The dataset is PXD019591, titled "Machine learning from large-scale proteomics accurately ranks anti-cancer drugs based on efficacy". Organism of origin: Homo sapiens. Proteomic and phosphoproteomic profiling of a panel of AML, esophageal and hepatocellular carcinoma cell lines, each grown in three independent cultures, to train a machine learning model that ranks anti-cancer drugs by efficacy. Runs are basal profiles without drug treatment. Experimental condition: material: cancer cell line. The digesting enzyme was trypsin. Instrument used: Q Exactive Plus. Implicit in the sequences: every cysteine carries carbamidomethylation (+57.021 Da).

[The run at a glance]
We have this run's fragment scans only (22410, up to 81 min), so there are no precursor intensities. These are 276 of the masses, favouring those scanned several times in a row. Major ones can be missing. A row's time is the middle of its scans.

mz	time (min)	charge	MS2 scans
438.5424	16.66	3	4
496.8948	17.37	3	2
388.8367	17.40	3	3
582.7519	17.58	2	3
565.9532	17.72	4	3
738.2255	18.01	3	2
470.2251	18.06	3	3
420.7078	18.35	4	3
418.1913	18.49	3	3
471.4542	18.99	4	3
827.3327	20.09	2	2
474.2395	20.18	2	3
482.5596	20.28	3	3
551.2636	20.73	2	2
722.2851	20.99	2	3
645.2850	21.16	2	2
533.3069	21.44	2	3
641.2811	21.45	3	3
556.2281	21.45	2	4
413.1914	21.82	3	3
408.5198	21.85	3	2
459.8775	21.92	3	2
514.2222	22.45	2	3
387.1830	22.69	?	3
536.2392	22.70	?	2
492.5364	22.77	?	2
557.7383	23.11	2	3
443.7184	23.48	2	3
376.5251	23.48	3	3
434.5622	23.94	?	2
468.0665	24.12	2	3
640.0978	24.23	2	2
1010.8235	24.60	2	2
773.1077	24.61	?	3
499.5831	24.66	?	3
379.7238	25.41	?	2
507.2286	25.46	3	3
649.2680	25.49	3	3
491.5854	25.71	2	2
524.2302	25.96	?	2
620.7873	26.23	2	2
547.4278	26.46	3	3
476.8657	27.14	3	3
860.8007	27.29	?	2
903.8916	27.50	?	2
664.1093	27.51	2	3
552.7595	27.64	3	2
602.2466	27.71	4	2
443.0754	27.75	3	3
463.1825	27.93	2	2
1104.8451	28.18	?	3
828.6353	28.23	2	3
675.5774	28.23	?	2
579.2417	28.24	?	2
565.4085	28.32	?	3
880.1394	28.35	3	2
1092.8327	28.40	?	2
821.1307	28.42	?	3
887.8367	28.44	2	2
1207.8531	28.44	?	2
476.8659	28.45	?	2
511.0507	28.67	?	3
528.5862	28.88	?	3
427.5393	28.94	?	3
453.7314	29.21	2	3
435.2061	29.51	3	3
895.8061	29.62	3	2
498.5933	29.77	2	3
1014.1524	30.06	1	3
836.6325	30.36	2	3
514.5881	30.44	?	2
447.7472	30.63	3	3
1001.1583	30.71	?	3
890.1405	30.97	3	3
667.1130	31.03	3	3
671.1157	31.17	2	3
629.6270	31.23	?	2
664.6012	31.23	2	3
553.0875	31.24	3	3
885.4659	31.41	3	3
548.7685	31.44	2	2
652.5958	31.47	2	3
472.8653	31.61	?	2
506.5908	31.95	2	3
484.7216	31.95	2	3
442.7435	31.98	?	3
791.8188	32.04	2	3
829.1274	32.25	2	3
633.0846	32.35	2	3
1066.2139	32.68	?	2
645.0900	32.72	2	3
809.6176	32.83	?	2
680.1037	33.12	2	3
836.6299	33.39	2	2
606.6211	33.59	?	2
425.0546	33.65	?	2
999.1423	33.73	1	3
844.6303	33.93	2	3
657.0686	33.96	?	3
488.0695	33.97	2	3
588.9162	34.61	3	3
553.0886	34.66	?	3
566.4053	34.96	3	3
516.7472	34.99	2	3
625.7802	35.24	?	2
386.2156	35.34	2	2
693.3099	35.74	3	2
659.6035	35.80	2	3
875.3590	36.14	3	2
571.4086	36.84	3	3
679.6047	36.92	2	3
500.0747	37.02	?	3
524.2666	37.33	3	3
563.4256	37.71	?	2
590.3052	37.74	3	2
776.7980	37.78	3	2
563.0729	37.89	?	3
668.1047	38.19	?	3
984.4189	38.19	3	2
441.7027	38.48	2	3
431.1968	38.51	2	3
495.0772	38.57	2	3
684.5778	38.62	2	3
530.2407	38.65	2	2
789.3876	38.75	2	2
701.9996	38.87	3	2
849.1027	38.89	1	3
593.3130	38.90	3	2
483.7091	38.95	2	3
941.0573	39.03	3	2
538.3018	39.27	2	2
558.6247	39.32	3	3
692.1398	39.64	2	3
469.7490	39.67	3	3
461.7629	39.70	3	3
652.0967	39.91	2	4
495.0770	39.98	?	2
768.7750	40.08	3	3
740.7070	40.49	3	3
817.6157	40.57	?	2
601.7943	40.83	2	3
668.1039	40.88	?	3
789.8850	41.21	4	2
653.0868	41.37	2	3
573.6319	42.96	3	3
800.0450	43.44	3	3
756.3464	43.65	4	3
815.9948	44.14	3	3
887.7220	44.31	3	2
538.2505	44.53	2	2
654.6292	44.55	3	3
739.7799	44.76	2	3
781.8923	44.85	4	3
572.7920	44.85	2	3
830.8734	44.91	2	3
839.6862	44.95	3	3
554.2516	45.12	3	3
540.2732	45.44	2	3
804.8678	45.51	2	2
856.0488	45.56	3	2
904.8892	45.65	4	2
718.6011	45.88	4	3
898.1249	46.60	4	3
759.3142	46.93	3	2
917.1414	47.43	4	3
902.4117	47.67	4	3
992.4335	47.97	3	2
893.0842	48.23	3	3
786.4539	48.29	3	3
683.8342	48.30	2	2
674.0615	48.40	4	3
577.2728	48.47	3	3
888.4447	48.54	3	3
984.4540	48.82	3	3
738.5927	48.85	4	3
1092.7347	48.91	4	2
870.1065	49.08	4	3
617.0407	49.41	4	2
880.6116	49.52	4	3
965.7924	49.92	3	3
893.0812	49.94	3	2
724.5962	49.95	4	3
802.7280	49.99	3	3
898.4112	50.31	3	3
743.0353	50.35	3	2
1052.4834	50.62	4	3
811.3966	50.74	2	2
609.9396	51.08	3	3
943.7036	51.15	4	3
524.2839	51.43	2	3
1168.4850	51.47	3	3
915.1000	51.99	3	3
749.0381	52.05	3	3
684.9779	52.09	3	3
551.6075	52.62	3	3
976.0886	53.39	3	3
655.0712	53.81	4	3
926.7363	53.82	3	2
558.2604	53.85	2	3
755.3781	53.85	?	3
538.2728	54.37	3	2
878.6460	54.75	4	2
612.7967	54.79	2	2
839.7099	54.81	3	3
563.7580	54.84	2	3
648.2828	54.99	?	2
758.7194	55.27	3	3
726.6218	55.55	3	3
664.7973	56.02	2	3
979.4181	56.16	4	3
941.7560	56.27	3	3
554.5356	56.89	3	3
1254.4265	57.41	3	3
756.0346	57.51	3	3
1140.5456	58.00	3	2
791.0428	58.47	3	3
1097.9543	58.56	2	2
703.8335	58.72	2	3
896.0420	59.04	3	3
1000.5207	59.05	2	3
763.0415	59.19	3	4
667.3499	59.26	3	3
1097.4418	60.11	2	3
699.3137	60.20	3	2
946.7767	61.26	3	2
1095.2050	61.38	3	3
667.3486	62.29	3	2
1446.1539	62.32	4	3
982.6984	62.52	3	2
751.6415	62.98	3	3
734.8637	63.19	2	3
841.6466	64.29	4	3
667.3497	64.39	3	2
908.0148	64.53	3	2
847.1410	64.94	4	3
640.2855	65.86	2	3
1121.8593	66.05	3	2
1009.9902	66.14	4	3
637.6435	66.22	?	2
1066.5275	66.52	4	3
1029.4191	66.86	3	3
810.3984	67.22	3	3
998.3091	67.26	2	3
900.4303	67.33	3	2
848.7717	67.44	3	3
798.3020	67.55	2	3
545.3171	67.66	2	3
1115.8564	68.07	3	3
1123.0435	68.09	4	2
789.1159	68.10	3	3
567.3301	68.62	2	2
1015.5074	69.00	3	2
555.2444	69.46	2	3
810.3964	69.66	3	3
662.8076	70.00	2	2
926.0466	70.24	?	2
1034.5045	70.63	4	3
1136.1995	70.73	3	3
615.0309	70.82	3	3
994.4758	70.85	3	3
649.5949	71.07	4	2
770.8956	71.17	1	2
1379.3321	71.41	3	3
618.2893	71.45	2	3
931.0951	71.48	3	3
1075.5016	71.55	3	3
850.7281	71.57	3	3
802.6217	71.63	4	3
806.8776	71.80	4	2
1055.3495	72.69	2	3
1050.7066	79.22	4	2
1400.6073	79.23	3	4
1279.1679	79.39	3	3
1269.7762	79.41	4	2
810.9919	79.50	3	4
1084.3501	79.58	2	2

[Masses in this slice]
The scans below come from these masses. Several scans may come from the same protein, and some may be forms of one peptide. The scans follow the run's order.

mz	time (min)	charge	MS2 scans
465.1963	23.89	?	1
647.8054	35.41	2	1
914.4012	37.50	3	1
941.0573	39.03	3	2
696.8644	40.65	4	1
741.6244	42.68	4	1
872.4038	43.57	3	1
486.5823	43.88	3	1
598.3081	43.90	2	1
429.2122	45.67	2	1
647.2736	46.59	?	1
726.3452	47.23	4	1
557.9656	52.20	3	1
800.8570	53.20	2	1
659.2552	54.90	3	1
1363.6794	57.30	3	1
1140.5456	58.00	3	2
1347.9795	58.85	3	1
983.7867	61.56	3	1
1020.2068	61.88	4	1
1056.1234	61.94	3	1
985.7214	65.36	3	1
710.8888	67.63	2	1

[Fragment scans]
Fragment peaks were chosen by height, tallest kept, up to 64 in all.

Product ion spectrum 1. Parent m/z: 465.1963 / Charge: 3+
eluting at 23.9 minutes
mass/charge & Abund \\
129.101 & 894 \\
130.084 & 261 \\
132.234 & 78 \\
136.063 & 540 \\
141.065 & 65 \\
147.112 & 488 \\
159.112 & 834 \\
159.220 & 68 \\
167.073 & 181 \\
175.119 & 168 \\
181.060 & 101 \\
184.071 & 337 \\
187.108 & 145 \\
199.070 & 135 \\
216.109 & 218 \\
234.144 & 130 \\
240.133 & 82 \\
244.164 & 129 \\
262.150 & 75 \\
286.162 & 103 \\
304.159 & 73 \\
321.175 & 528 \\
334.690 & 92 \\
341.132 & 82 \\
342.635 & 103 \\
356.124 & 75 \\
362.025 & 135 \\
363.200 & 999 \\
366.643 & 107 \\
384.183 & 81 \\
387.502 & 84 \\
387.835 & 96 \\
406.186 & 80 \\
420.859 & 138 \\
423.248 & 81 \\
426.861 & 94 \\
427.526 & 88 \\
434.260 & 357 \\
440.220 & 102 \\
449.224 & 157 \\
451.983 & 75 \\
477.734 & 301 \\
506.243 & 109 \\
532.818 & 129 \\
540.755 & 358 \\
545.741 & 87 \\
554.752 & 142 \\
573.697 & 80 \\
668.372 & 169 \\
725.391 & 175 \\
Match: TNS(ph)GGGDGPHISSK
Confidence: 98%
Ion assignments: y1-H2O 129.101, y1-NH3 130.084, y1 147.112, b2-NH3 199.070, y2 234.144, y5^2+ 286.162, y3 321.175, y6^2+ 334.690, y7^2+ 363.200, y4 434.260, y9-H2O^2+ 440.220, y9^2+ 449.224, y10^2+ 477.734, y11^2+ 506.243, y12-H3PO4^2+ 540.755, y6 668.372, y7 725.391

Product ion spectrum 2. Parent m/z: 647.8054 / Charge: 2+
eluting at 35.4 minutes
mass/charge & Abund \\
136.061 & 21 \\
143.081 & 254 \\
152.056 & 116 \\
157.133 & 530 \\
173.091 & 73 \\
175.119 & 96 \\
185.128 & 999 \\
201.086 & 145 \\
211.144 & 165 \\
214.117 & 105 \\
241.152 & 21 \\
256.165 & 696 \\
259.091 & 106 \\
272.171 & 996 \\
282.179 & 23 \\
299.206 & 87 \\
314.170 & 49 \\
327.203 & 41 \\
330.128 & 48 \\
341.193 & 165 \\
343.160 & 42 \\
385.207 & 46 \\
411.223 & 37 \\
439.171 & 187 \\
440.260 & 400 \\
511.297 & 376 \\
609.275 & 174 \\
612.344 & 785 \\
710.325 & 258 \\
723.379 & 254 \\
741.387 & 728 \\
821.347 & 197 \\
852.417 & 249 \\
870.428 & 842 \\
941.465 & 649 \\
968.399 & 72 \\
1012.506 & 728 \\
Match: LAAAEETAVS(ph)PR
Confidence: 99%
Ion assignments: int(AA) 143.081, a2 157.133, int(TA) 173.091, y1 175.119, b2 185.128, int(AE) 201.086, int(AAA) 214.117, b3 256.165, int(EE) 259.091, y2 272.171, a4 299.206, b4 327.203, int(AEE) 330.128, y3-H3PO4 341.193, int(AAAE) 343.160, y3 439.171, y4-H3PO4 440.260, y5-H3PO4 511.297, y5 609.275, y6-H3PO4 612.344, y6 710.325, y7-H3PO4 741.387, y7-H2O 821.347, y8-H3PO4 870.428, y9-H3PO4 941.465, y8 968.399, y10-H3PO4 1012.506

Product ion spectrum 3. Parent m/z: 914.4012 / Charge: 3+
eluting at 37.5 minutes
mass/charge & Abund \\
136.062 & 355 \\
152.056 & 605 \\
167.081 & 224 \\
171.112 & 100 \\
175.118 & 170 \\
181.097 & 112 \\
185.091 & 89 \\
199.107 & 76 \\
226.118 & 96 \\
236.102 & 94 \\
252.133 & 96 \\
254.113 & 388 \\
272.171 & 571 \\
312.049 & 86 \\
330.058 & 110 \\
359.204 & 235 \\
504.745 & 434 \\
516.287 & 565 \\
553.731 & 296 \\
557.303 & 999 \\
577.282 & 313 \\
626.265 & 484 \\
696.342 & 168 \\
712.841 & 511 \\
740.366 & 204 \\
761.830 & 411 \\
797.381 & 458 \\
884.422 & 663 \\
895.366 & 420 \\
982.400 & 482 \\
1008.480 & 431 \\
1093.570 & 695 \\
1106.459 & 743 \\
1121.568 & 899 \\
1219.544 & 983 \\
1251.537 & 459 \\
Match: ATAS(ph)PRPSSGNIPSSPTASGGGS(ph)PTSPR
Confidence: 60%
Next best: ATASPRPS(ph)SGNIPSSPTASGGGS(ph)PTSPR, 10%; ATASPRPSS(ph)GNIPSSPTASGGGS(ph)PTSPR, 10%; AT(ph)ASPRPSSGNIPSSPTASGGGS(ph)PTSPR, 10%
Ion assignments (first sequence): int(PS-H2O) 167.081, int(PT-CO) 171.112, y1 175.118, int(PT-H2O) 181.097, int(PS) 185.091, int(PT) 199.107, b3-H2O 226.118, y2 272.171, y3 359.204, b11-H3PO4^2+ 504.745, b11^2+ 553.731, y5 557.303, y13-H3PO4^2+ 577.282, y13^2+ 626.265, y16-H3PO4^2+ 712.841, y8-H3PO4 740.366, y16^2+ 761.830, y9-H3PO4 797.381, y10-H3PO4 884.422, y9 895.366, y10 982.400, b11-H3PO4 1008.480, b11 1106.459, b12-H3PO4 1121.568, b12 1219.544, y13 1251.537

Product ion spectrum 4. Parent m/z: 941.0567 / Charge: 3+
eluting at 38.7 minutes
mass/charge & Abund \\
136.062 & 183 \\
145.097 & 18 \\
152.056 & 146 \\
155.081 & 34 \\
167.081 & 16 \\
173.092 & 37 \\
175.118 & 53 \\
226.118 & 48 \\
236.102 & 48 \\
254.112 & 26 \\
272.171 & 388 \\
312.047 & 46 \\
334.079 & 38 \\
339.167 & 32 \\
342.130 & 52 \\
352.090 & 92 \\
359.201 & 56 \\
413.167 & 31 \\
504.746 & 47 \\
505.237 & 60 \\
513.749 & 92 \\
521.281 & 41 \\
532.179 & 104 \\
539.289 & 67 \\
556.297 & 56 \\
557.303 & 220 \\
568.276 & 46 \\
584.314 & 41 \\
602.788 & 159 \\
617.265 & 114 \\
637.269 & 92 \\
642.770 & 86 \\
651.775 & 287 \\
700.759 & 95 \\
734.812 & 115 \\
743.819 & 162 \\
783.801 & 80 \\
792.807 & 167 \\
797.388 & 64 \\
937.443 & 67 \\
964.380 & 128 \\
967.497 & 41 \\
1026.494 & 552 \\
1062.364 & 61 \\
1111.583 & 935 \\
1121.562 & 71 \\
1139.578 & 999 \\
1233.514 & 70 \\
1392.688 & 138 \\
Match: ATASPRPSSGNIPSS(ph)PTAS(ph)GGGS(ph)PTSPR
Confidence: 75%
Next best: ATASPRPSSGNIPS(ph)SPTAS(ph)GGGS(ph)PTSPR, 10%
Ion assignments (first sequence): a2 145.097, b2-H2O 155.081, b2 173.092, y1 175.118, b3-H2O 226.118, y2 272.171, int(PSS(ph)-H2O) 334.079, int(PSS(ph)) 352.090, y3 359.201, b11-H2O^2+ 504.746, b11-NH3^2+ 505.237, b11^2+ 513.749, y5-H2O 539.289, y5 557.303, b6 584.314, y13-H3PO4^2+ 617.265, y14-H3PO4^2+ 700.759, y16-H3PO4^2+ 792.807, y9-H3PO4 797.388, y10-H3PO4 964.380, b11 1026.494, y10 1062.364, a12 1111.583, b12-H2O 1121.562, b12 1139.578, y13-H3PO4 1233.514, b15-H3PO4 1392.688

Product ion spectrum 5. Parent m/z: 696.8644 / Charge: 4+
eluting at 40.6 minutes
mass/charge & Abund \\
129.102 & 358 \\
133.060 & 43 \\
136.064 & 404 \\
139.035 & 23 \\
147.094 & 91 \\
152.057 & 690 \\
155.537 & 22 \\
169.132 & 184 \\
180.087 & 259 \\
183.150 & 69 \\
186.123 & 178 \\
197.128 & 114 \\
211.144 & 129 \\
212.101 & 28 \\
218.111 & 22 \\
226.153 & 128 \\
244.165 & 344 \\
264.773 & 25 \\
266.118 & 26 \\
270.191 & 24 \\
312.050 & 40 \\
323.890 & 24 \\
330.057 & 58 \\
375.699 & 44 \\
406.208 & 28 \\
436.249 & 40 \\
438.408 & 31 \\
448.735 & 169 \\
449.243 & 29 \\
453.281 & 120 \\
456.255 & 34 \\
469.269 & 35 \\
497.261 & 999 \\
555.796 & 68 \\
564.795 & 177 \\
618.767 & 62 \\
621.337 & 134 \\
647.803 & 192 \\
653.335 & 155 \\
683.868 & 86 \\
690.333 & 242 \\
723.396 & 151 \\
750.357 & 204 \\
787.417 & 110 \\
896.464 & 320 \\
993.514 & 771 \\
Match: IPVNAVRPHTSS(ph)PGLGKPPGPCLQPK
Confidence: 45%
Next best: IPVNAVRPHTS(ph)SPGLGKPPGPCLQPK, 5%; IPVNAVRPHT(ph)SSPGLGKPPGPCLQPK, 5%
Ion assignments (first sequence): y1-H2O 129.102, int(PV-CO) 169.132, a2 183.150, int(GK) 186.123, int(PV) 197.128, b2 211.144, y2-H2O 226.153, y2 244.165, y8^2+ 448.735, int(PGLGK) 453.281, y9^2+ 497.261, b12-H3PO4^2+ 621.337, y14^2+ 723.396, y8 896.464, y9 993.514

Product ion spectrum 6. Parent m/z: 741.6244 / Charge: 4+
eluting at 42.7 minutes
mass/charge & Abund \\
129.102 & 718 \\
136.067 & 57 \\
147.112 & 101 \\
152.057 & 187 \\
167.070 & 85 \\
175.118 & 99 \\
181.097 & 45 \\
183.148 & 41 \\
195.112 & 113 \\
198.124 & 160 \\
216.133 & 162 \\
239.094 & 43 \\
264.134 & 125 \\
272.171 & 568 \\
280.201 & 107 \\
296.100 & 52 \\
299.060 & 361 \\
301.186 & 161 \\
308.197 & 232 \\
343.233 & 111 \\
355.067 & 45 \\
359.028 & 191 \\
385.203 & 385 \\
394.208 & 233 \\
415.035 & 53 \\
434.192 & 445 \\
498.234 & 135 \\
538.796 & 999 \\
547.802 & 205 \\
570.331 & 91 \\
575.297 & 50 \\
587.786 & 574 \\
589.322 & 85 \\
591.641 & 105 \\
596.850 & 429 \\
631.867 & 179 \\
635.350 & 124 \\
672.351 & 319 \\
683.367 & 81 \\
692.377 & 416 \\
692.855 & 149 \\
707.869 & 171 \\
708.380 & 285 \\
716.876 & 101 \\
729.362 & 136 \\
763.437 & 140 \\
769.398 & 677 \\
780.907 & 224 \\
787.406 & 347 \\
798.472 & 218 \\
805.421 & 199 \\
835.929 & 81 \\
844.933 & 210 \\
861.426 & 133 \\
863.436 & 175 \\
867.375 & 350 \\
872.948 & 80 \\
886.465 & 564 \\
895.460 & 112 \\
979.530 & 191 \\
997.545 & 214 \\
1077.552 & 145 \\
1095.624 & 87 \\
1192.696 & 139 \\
Match: VSKPSQLQAHTPASQQTPPLPPYAS(ph)PR
Confidence: 90%
Ion assignments: y1 175.118, int(PP) 195.112, int(SK-H2O) 198.124, int(SK) 216.133, y2 272.171, int(PPL) 308.197, y7-H3PO4^2+ 385.203, y7^2+ 434.192, b10^2+ 538.796, y5-H3PO4 575.297, y10^2+ 587.786, b11^2+ 589.322, y6-H3PO4 672.351, b14-H2O^2+ 707.869, b14^2+ 716.876, y7-H3PO4 769.398, b15^2+ 780.907, b16-H2O^2+ 835.929, b16^2+ 844.933, y7 867.375, b17-H2O^2+ 886.465, b17^2+ 895.460, y9-H3PO4 979.530

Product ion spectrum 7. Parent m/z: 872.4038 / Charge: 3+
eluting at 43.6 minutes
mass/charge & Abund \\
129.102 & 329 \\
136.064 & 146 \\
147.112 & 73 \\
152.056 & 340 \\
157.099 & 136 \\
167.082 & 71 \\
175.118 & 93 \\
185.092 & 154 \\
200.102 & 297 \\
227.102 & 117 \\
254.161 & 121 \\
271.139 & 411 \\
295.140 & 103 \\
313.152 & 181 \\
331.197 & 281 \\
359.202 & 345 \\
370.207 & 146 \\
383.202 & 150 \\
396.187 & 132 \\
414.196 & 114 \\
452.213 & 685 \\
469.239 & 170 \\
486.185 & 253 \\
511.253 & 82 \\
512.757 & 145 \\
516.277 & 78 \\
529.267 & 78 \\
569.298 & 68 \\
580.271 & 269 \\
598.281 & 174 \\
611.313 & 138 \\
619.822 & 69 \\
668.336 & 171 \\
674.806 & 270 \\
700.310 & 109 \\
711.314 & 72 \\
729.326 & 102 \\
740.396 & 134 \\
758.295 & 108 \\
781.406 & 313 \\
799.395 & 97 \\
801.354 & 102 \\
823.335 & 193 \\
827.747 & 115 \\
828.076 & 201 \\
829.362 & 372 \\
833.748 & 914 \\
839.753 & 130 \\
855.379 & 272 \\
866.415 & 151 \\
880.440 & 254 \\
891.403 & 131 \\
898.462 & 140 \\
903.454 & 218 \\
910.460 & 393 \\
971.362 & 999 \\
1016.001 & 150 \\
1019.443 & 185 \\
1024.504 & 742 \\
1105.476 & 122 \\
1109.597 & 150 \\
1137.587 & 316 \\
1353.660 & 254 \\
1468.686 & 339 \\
Match: ALSEGHSM(ox)RSTCGSTRHSSLGDHK isolated at M+1
Confidence: 35%
Ion assignments: y1-H2O 129.102, y1 147.112, y3^2+ 200.102, y5 569.298, a8 801.354, b8 829.362, y8 880.440, y10 1137.587

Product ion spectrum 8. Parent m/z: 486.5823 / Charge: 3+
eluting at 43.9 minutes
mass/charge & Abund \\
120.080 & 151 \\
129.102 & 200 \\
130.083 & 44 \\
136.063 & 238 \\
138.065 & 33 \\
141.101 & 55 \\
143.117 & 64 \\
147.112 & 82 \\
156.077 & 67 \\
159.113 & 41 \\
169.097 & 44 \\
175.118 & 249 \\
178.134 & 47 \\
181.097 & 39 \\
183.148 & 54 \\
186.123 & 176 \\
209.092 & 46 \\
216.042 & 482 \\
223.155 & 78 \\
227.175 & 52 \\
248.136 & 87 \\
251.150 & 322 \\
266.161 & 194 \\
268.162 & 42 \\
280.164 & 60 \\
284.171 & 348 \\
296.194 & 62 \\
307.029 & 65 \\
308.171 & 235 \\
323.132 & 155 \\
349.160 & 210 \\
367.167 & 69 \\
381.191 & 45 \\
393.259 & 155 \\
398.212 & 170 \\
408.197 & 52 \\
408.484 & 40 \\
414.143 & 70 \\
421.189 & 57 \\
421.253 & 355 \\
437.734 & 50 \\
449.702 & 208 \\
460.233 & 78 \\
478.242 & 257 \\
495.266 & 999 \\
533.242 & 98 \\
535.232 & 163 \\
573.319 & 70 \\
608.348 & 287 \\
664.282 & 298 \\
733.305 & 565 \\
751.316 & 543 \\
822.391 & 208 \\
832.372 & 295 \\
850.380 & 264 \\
Match: HLGIY(ph)SVLPNHK
Confidence: 99%
Ion assignments: y1-H2O 129.102, y1 147.112, immonium Y(ph) 216.042, a2 223.155, y4^2+ 248.136, b2 251.150, y2-H2O 266.161, y2 284.171, b3 308.171, int(PNH) 349.160, y3-NH3 381.191, a4 393.259, y3 398.212, int(GIY(ph)) 414.143, b4 421.253, y4-NH3 478.242, y4 495.266, y5 608.348, b5 664.282, b6-H2O 733.305, b6 751.316, a7 822.391, b7-H2O 832.372, b7 850.380

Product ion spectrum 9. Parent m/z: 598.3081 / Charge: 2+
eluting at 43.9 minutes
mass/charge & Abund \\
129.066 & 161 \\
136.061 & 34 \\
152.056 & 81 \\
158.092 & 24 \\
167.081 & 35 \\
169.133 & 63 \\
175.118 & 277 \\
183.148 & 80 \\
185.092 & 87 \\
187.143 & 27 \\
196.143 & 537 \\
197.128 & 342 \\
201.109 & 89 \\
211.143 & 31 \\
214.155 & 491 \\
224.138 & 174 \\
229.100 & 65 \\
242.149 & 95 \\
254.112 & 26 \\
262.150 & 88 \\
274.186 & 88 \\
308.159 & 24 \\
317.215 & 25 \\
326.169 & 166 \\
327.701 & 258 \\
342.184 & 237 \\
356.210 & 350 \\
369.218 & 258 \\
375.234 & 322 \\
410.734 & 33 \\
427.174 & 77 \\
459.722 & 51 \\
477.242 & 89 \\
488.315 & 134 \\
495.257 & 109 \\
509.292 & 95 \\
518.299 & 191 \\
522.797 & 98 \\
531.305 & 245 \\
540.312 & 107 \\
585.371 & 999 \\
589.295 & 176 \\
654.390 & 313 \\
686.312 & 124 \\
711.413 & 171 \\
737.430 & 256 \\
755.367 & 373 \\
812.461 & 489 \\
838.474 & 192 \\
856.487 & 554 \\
Match: QITTS(ph)PITVR
Confidence: 98%
Ion assignments: y1-NH3 158.092, y1 175.118, int(PI-CO) 183.148, int(PI) 211.143, a2 214.155, b2-H2O 224.138, b2 242.149, y2 274.186, b3-NH3 326.169, y6-H3PO4^2+ 327.701, y3 375.234, y4 488.315, y5 585.371, precursor-H2O^2+ 589.295, y6-H3PO4 654.390, y8-H3PO4 856.487

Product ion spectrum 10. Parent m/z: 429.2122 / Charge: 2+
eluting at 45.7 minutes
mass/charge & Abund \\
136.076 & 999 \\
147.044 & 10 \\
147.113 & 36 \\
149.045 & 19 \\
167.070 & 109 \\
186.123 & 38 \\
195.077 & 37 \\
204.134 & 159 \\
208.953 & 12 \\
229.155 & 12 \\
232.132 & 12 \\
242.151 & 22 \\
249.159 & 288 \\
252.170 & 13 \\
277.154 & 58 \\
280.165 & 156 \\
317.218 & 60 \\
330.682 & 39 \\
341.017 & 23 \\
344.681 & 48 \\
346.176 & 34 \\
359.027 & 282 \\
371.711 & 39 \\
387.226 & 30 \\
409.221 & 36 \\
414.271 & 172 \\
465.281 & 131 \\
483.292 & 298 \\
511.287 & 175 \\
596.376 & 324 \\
Match: YLS(ph)PLGK
Confidence: 99%
Ion assignments: immonium Y 136.076, y1 147.113, y2-H2O 186.123, y2 204.134, y5-H3PO4^2+ 242.151, a2 249.159, b2 277.154, y3 317.218, b3-H3PO4 346.176, y4 414.271, y5-H3PO4 483.292, y6-H3PO4 596.376

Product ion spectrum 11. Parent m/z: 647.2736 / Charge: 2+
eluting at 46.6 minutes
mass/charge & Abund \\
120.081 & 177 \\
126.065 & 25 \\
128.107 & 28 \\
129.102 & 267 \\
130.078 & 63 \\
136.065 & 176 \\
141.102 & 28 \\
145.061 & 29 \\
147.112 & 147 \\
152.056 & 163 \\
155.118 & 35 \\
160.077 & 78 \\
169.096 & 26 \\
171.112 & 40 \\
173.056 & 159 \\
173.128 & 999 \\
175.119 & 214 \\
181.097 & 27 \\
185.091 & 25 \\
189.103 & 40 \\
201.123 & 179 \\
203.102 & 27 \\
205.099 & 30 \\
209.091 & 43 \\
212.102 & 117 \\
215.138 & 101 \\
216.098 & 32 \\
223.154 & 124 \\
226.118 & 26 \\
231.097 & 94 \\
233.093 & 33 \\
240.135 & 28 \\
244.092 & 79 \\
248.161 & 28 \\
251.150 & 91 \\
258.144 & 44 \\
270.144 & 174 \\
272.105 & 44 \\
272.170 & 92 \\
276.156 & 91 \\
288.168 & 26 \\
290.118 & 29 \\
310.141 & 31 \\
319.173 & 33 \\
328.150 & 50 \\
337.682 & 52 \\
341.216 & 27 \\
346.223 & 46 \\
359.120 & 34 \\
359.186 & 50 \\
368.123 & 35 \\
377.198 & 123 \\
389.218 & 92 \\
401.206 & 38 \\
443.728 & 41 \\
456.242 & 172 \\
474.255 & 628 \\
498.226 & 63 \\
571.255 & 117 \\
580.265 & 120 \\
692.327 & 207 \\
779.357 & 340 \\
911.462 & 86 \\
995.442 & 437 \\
Match: TVS(ph)FSSMPTEK
Confidence: 99%
Ion assignments: immonium F 120.081, y1-H2O 129.102, y1 147.112, a2 173.128, b2 201.123, int(TE-CO) 203.102, int(TE) 231.097, y2-H2O 258.144, b3-H3PO4 270.144, y2 276.156, int(PTE-H2O) 310.141, int(PTE) 328.150, y3-H2O 359.186, b3 368.123, y3 377.198, y4-H2O 456.242, y4 474.255, y9-H3PO4^2+ 498.226, y6 692.327, y7 779.357, y9-H3PO4 995.442

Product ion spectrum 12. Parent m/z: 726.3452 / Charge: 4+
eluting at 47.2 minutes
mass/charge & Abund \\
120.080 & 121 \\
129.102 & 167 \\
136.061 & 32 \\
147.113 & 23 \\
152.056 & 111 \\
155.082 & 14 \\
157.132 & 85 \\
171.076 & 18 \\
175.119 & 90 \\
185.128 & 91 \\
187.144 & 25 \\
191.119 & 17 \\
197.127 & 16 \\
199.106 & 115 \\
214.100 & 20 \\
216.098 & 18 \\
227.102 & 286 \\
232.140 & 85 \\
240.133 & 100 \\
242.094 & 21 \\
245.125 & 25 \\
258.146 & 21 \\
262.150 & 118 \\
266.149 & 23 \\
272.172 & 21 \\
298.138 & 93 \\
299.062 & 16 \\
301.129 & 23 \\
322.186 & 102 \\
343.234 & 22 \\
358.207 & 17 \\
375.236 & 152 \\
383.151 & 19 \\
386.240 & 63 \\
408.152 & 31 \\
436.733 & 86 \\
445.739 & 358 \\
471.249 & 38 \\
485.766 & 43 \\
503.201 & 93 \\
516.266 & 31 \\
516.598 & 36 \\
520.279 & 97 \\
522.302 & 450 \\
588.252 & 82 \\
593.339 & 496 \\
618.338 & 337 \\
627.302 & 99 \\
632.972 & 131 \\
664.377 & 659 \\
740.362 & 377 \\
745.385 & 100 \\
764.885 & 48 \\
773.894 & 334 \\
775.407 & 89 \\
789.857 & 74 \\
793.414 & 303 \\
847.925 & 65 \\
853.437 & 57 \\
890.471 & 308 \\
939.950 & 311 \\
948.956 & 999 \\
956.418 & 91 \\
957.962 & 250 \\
Match: KEKPELSEPSHLNGPS(ph)SDPEAAFLSR
Confidence: 60%
Next best: KEKPELSEPSHLNGPSS(ph)DPEAAFLSR, 30%
Ion assignments (first sequence): immonium F 120.080, int(GP) 155.082, y1 175.119, int(PE-CO) 199.106, int(PE) 227.102, b2-H2O 240.133, y2-NH3 245.125, b2 258.146, y2 262.150, int(PEA) 298.138, y3-NH3 358.207, y3 375.236, b3 386.240, y8-H2O^2+ 436.733, y8^2+ 445.739, b8^2+ 471.249, b14^3+ 516.266, b14^3+ 13C 516.598, y4 522.302, y5 593.339, y6 664.377, b13^2+ 745.385, b14-H2O^2+ 764.885, b14^2+ 773.894, y7-H2O 775.407, y7 793.414, y8 890.471, b18-H3PO4^2+ 957.962

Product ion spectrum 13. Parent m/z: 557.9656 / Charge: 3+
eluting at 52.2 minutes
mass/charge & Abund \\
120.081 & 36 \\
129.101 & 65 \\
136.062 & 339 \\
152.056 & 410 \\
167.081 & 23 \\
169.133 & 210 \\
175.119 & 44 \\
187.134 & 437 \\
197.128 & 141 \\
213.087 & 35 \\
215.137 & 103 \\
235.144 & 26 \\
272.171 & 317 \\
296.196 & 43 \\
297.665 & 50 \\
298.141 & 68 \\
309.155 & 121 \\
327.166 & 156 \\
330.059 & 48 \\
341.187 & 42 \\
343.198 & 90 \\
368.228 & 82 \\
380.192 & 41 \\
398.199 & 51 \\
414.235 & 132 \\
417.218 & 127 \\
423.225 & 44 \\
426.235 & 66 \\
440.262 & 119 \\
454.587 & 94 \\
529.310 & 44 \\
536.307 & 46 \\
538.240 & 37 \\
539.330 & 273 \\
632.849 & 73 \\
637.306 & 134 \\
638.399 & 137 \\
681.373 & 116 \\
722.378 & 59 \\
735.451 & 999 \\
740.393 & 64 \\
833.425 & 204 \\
Match: TIQAPTQVPVVVS(ph)PR
Confidence: 99%
Ion assignments: y1 175.119, b2-H2O 197.128, b2 215.137, y2 272.171, int(VPV) 296.196, int(PTQ-H2O) 309.155, int(PTQ) 327.166, b3 343.198, y7-H3PO4^2+ 368.228, int(QAPT) 398.199, b4 414.235, y7^2+ 417.218, int(PTQV) 426.235, y4-H3PO4 440.262, y4 538.240, y5-H3PO4 539.330, y5 637.306, y6-H3PO4 638.399, b7-H2O 722.378, y7-H3PO4 735.451, b7 740.393, y7 833.425

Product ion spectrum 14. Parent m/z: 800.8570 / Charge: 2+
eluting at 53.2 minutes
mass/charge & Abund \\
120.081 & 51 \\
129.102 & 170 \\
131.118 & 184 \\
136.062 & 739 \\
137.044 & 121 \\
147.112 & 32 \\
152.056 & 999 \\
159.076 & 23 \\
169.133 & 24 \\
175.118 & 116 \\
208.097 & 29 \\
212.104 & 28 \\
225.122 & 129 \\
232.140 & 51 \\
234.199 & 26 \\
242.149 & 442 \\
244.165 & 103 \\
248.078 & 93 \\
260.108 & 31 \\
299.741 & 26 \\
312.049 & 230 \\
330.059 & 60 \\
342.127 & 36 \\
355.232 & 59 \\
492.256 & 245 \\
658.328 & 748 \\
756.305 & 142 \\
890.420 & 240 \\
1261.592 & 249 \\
Match: LQLEETMPS(ph)PYGR
Confidence: 99%
Ion assignments: y1 175.118, b2-NH3 225.122, y2 232.140, b2 242.149, b3 355.232, y4 492.256, y6-H3PO4 658.328, y6 756.305, y8-H3PO4 890.420, y11-H3PO4 1261.592

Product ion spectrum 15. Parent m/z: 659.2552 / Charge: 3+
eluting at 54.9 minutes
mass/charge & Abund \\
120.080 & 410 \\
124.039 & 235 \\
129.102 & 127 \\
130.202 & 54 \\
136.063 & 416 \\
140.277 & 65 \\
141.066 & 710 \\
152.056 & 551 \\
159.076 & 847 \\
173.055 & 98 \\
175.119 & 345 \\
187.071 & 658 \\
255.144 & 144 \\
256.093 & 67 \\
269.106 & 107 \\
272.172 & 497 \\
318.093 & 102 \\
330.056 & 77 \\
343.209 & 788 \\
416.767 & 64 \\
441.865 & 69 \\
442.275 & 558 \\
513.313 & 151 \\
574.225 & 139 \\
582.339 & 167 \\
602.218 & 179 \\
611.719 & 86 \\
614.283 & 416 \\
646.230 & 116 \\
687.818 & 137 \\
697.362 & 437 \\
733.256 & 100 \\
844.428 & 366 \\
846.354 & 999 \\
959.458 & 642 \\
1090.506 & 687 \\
Match: GESDDFHMDFDS(ph)AVAPR
Confidence: 99%
Ion assignments: immonium F 120.080, a2 159.076, y1 175.119, b2 187.071, y2-NH3 255.144, b3-H2O 256.093, int(HM) 269.106, y2 272.172, int(SDD) 318.093, y3 343.209, y4 442.275, y5 513.313, y6-H3PO4 582.339, y11-H3PO4^2+ 614.283, y12-H3PO4^2+ 687.818, y7-H3PO4 697.362, y8-H3PO4 844.428, y15-H3PO4^2+ 846.354, y9-H3PO4 959.458, y10-H3PO4 1090.506

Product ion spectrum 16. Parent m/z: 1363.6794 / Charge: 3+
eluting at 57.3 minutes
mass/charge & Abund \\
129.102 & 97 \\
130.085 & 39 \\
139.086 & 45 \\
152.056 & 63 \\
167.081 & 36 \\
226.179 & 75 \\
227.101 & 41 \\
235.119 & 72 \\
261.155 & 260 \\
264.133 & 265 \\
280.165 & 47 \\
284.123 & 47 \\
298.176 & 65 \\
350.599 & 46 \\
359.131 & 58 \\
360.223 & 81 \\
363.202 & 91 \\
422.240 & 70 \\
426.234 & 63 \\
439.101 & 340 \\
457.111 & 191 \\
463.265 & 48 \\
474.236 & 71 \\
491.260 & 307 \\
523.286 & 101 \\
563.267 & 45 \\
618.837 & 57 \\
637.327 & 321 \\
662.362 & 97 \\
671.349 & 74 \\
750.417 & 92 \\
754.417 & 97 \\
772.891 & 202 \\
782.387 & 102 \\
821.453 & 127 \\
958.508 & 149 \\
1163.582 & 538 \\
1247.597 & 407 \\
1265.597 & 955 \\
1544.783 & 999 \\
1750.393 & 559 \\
Match: S(ph)PPVQPHTPVTISLGTAPSLQNNQPVEFNHAINYVNK
Confidence: 75%
Next best: SPPVQPHT(ph)PVTISLGTAPSLQNNQPVEFNHAINYVNK, 15%
Ion assignments (first sequence): y1-H2O 129.102, y1-NH3 130.085, b2-H3PO4 167.081, int(PH) 235.119, y2 261.155, b3-H3PO4 264.133, int(TPV-H2O) 280.165, int(TPV) 298.176, y3 360.223, b4-H3PO4 363.202, int(PPVQ) 422.240, int(PSLQ) 426.234, b5-H3PO4 491.260, y4 523.286, b12-H3PO4^2+ 618.837, y5 637.327, b13-H3PO4^2+ 662.362, y6 750.417, y13^2+ 772.891, y7 821.453, y8 958.508, y20^2+ 1163.582, y13 1544.783

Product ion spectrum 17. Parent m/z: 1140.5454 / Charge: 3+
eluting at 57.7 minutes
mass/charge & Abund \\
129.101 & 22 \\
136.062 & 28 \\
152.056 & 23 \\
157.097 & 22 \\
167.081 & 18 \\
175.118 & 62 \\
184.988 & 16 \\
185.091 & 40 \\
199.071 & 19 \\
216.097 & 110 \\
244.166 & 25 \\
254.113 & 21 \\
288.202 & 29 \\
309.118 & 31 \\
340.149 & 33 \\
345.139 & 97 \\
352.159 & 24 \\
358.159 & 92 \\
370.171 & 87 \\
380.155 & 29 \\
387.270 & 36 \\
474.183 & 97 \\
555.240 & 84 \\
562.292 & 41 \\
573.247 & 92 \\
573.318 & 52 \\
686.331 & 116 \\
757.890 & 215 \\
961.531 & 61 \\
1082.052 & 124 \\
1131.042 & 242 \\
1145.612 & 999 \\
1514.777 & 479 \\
Match: SQEEVLPSSTTPS(ph)PGGALSPSGQPSSSATEVVLR
Confidence: 55%
Next best: SQEEVLPSSTTPSPGGALS(ph)PSGQPSSSATEVVLR, 35%
Ion assignments (first sequence): int(PS-CO) 157.097, int(PS-H2O) 167.081, y1 175.118, int(PS) 185.091, b2-NH3 199.071, b2 216.097, y2 288.202, int(EEV-H2O) 340.149, b3 345.139, int(EEV) 358.159, int(PSGQ) 370.171, y3 387.270, b4 474.183, b5-H2O 555.240, b5 573.247, b6 686.331, y15^2+ 757.890, y9 961.531, y23-H3PO4^2+ 1082.052, y23^2+ 1131.042, y11 1145.612, y15 1514.777

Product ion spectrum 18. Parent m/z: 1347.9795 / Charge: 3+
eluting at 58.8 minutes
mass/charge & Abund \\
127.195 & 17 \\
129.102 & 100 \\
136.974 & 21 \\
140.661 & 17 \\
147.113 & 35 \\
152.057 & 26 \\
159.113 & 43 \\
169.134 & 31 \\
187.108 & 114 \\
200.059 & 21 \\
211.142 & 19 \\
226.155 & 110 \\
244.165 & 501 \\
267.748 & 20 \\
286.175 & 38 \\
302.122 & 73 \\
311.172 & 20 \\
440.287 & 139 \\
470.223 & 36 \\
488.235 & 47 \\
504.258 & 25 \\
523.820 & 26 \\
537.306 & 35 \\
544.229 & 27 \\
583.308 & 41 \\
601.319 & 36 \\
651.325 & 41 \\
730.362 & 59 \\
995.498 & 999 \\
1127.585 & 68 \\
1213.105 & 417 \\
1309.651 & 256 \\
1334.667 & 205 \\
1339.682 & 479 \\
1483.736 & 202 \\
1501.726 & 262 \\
Match: SVVSDLEADDVKGSVPLSSS(ph)PPATHFPDETEITNPVPK
Confidence: 60%
Next best: SVVSDLEADDVKGSVPLS(ph)SSPPATHFPDETEITNPVPK, 15%; SVVSDLEADDVKGSVPLSS(ph)SPPATHFPDETEITNPVPK, 10%
Ion assignments (first sequence): y1-H2O 129.102, y1 147.113, a2 159.113, b2 187.108, int(PL) 211.142, y2-H2O 226.155, y2 244.165, b3 286.175, int(NPV) 311.172, y4 440.287, b5-H2O 470.223, b5 488.235, int(PPATH) 504.258, y5-NH3 537.306, b6-H2O 583.308, b6 601.319, int(PPATHF) 651.325, b7 730.362, y18^2+ 995.498, y10 1127.585, y12 1339.682, b15-H2O 1483.736, b15 1501.726

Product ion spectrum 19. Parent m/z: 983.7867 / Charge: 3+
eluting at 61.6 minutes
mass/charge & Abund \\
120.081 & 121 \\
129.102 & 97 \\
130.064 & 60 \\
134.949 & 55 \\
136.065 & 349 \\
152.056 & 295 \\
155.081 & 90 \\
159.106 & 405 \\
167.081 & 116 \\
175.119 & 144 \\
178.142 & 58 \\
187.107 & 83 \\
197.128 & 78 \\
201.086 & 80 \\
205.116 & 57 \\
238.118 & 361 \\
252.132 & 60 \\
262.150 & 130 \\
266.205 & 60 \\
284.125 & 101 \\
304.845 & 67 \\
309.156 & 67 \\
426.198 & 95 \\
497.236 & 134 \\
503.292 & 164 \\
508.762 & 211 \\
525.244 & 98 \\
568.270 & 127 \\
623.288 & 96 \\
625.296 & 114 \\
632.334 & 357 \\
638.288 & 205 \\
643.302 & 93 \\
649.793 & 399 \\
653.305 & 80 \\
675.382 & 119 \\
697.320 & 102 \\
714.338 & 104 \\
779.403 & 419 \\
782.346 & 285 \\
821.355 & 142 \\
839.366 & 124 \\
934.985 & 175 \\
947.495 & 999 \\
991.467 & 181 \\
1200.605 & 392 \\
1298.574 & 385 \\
Match: ETAAAAAGAVGPPGSWGAEPSS(ph)PAFEQLSR
Confidence: 85%
Ion assignments: immonium F 120.081, int(GP) 155.081, y1 175.119, int(AE) 201.086, int(GPP) 252.132, y2 262.150, b3-H2O 284.125, int(GPPG) 309.156, b5-H2O 426.198, b6-H2O 497.236, y4 503.292, y9-H3PO4^2+ 508.762, int(PPGSW) 525.244, b7-H2O 568.270, b8-H2O 625.296, y5 632.334, b8 643.302, y11^2+ 649.793, b9 714.338, y6 779.403, y8 947.495, y19-H3PO4^2+ 991.467, y11-H3PO4 1200.605, y11 1298.574

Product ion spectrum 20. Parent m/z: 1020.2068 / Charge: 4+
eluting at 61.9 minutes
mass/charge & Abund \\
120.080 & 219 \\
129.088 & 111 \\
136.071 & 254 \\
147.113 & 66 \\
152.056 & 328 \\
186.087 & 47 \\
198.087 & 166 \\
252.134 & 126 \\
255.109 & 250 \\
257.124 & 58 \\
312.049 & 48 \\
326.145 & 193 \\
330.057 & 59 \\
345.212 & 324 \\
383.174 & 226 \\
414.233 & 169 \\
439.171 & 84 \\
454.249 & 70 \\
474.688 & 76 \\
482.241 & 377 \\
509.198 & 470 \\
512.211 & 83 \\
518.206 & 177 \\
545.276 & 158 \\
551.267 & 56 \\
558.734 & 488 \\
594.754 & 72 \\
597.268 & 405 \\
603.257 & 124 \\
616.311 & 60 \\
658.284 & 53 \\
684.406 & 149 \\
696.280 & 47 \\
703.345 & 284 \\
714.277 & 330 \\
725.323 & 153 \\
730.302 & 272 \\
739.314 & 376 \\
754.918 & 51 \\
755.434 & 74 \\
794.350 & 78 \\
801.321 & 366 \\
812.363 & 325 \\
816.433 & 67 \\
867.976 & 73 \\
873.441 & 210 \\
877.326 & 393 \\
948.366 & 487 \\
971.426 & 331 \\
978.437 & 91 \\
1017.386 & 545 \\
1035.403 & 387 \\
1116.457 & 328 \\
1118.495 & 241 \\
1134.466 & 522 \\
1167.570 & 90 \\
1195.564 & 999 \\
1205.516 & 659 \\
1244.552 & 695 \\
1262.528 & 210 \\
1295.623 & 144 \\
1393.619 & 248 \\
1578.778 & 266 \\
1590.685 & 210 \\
Match: HSSEESGYASVAGQSLPGPMVDQSPSVSTSFGLSAMS(ph)PTK
Confidence: 98%
Ion assignments: immonium F 120.080, y1 147.113, int(GQ) 186.087, int(PGP) 252.134, int(AGQ) 257.124, y3 345.212, int(PGPM) 383.174, y4-H3PO4 414.233, b8^2+ 439.171, b9^2+ 474.688, int(PGPMV) 482.241, b10-H2O^2+ 509.198, y4 512.211, b10^2+ 518.206, y5-H3PO4 545.276, b11-H2O^2+ 558.734, y11-NH3^2+ 594.754, int(PGPMVD) 597.268, b12^2+ 603.257, y6-H3PO4 616.311, int(PMVDQS) 658.284, y6-H2O 696.280, y7-H3PO4 703.345, b7 714.277, b15-H2O^2+ 730.302, b15^2+ 739.314, y7 801.321, y8-H3PO4 816.433, y9-H3PO4 873.441, b8 877.326, b9 948.366, y9 971.426, b20-NH3^2+ 978.437, b10-H2O 1017.386, b10 1035.403, b11-H2O 1116.457, y10 1118.495, b11 1134.466, y24-H3PO4^2+ 1195.564, b12 1205.516, y24^2+ 1244.552, b13 1262.528, y13-H3PO4 1295.623, y13 1393.619, y16-H3PO4 1578.778, b16 1590.685

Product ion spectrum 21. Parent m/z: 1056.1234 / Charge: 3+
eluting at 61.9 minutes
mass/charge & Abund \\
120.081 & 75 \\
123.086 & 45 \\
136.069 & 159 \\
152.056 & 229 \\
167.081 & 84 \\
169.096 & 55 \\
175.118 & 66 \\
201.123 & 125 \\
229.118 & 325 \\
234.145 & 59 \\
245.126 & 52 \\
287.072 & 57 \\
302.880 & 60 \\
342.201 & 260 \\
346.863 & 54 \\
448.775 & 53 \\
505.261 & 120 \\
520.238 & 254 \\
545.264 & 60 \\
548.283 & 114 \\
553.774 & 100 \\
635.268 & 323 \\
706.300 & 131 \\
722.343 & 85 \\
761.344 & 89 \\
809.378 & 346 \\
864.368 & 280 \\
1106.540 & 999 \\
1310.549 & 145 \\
Match: DLIYINDEDPSSSIES(ph)SDPSLSSSATSNR
Confidence: 20%
Next best: DLIYINDEDPS(ph)SSIESSDPSLSSSATSNR, 20%; DLIYINDEDPSSS(ph)IESSDPSLSSSATSNR, 15%; DLIYINDEDPSS(ph)SIESSDPSLSSSATSNR, 15%
Ion assignments (first sequence): y1 175.118, a2 201.123, b2 229.118, b3 342.201, b4 505.261, y11-NH3^2+ 545.264, y5 548.283, y11^2+ 553.774, y7 722.343, y8 809.378, y11 1106.540

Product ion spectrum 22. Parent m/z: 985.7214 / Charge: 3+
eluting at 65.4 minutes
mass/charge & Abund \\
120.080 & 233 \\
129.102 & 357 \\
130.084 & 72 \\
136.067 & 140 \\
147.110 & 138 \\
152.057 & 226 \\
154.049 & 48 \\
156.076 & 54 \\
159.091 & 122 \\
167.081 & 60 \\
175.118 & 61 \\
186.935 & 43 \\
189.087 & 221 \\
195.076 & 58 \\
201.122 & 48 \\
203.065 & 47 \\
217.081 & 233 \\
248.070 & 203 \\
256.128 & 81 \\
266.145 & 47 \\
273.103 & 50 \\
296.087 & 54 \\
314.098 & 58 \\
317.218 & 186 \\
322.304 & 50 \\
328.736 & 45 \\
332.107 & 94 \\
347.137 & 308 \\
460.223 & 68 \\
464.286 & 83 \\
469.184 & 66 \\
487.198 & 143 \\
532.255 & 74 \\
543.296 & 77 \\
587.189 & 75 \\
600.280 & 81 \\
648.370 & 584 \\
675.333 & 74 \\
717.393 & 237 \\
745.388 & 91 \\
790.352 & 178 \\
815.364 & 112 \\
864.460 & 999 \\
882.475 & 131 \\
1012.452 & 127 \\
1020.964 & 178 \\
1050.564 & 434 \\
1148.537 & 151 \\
Match: SEDDS(ph)AKFDSNEEDSASVFS(ph)PSFGLK
Confidence: 50%
Next best: SEDDSAKFDS(ph)NEEDSASVFS(ph)PSFGLK, 30%; SEDDSAKFDSNEEDS(ph)ASVFS(ph)PSFGLK, 5%
Ion assignments (first sequence): immonium F 120.080, y1-H2O 129.102, y1-NH3 130.084, y1 147.110, a2 189.087, int(DS) 203.065, b2 217.081, b3-H2O 314.098, y3 317.218, b3 332.107, y4 464.286, b6-H3PO4 587.189, y6 648.370, y7-H3PO4 717.393, y7 815.364, y8-H3PO4 864.460, y10-H3PO4 1050.564, y10 1148.537
Another precursor seems to contribute: SCVLFNCAALASQIAAEQNLDNDEGLK, 3+, precursor 984.47. Ions: b2 248.070, b3 347.137, b4 460.223, y6 675.333, y7 790.352

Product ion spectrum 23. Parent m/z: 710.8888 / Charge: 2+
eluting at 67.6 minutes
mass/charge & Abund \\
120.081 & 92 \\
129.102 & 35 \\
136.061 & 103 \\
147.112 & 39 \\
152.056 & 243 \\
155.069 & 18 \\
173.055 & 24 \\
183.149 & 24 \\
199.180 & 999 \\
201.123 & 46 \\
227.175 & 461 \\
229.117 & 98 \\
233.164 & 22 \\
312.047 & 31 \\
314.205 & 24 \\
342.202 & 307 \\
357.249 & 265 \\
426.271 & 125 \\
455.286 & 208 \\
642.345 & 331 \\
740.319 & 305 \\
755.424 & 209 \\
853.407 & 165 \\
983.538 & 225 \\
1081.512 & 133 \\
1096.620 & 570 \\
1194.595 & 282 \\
Match: IILDLISES(ph)PIK
Confidence: 98%
Ion assignments: y1-H2O 129.102, y1 147.112, a2 199.180, int(IS) 201.123, b2 227.175, int(LD) 229.117, int(LIS) 314.205, int(ILD) 342.202, y3 357.249, y4-H3PO4 426.271, b4 455.286, y6-H3PO4 642.345, y6 740.319, y7-H3PO4 755.424, y7 853.407, y9-H3PO4 983.538, y9 1081.512, y10-H3PO4 1096.620, y10 1194.595

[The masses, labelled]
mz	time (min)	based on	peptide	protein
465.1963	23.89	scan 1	TNS(ph)GGGDGPHISSK	RBM33
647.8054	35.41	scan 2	LAAAEETAVS(ph)PR	PAXX
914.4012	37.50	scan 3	ATAS(ph)PRPSSGNIPSSPTASGGGS(ph)PTSPR (site uncertain)	BIN2
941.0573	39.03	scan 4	ATASPRPSSGNIPSS(ph)PTAS(ph)GGGS(ph)PTSPR (site uncertain)	BIN2
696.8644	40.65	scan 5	IPVNAVRPHTSS(ph)PGLGKPPGPCLQPK (only a guess)	MED26, if the peptide is right
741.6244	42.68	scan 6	VSKPSQLQAHTPASQQTPPLPPYAS(ph)PR	SIN3A
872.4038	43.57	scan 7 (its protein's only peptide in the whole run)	ALSEGHSM(ox)RSTCGSTRHSSLGDHK isolated at M+1 (only a guess)	SRGAP3, if the peptide is right (rests on one peptide)
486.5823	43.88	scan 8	HLGIY(ph)SVLPNHK	ZBTB16
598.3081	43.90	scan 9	QITTS(ph)PITVR	LATS1
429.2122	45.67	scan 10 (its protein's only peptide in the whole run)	YLS(ph)PLGK	ATAD5 (rests on one peptide)
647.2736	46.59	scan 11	TVS(ph)FSSMPTEK	PLCL2
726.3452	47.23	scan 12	KEKPELSEPSHLNGPS(ph)SDPEAAFLSR (site uncertain)	WNK1
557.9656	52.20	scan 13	TIQAPTQVPVVVS(ph)PR	ELF1
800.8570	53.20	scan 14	LQLEETMPS(ph)PYGR	TOP2B
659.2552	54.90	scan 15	GESDDFHMDFDS(ph)AVAPR	TOP2A
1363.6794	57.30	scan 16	S(ph)PPVQPHTPVTISLGTAPSLQNNQPVEFNHAINYVNK (site uncertain)	SIN3A
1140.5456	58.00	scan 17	SQEEVLPSSTTPS(ph)PGGALSPSGQPSSSATEVVLR (site uncertain)	BIN2
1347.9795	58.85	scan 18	SVVSDLEADDVKGSVPLSSS(ph)PPATHFPDETEITNPVPK (site uncertain)	TOP2A
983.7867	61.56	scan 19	ETAAAAAGAVGPPGSWGAEPSS(ph)PAFEQLSR	KMT2D
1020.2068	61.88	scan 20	HSSEESGYASVAGQSLPGPMVDQSPSVSTSFGLSAMS(ph)PTK	ZBTB16
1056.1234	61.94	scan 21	DLIYINDEDPSSSIES(ph)SDPSLSSSATSNR (only a guess)	ELF1, if the peptide is right
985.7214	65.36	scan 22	SEDDS(ph)AKFDSNEEDSASVFS(ph)PSFGLK (site uncertain)	TOP2B
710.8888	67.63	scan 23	IILDLISES(ph)PIK	HNRNPK

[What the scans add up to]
- Scans 3, 4 and 17: 2 peptides of Bridging integrator 2 (BIN2, Q9UBW5). These scans cover residues 357-390 and 422-449 of its 565 residues.
- Scans 6 and 16: 2 peptides of Paired amphipathic helix protein Sin3a (SIN3A, Q96ST3). These scans cover residues 250-313 of its 1273 residues.
- Scans 8 and 20: 2 peptides of Zinc finger and BTB domain-containing protein 16 (ZBTB16, Q05516). These scans cover residues 161-200 and 330-341 of its 673 residues.
- Scans 14 and 22: 2 peptides of DNA topoisomerase 2-beta (TOP2B, Q02880). These scans cover residues 1228-1240 and 1457-1482 of its 1626 residues.
- Scans 15 and 18: 2 peptides of DNA topoisomerase 2-alpha (TOP2A, P11388). These scans cover residues 1374-1411 and 1493-1509 of its 1531 residues.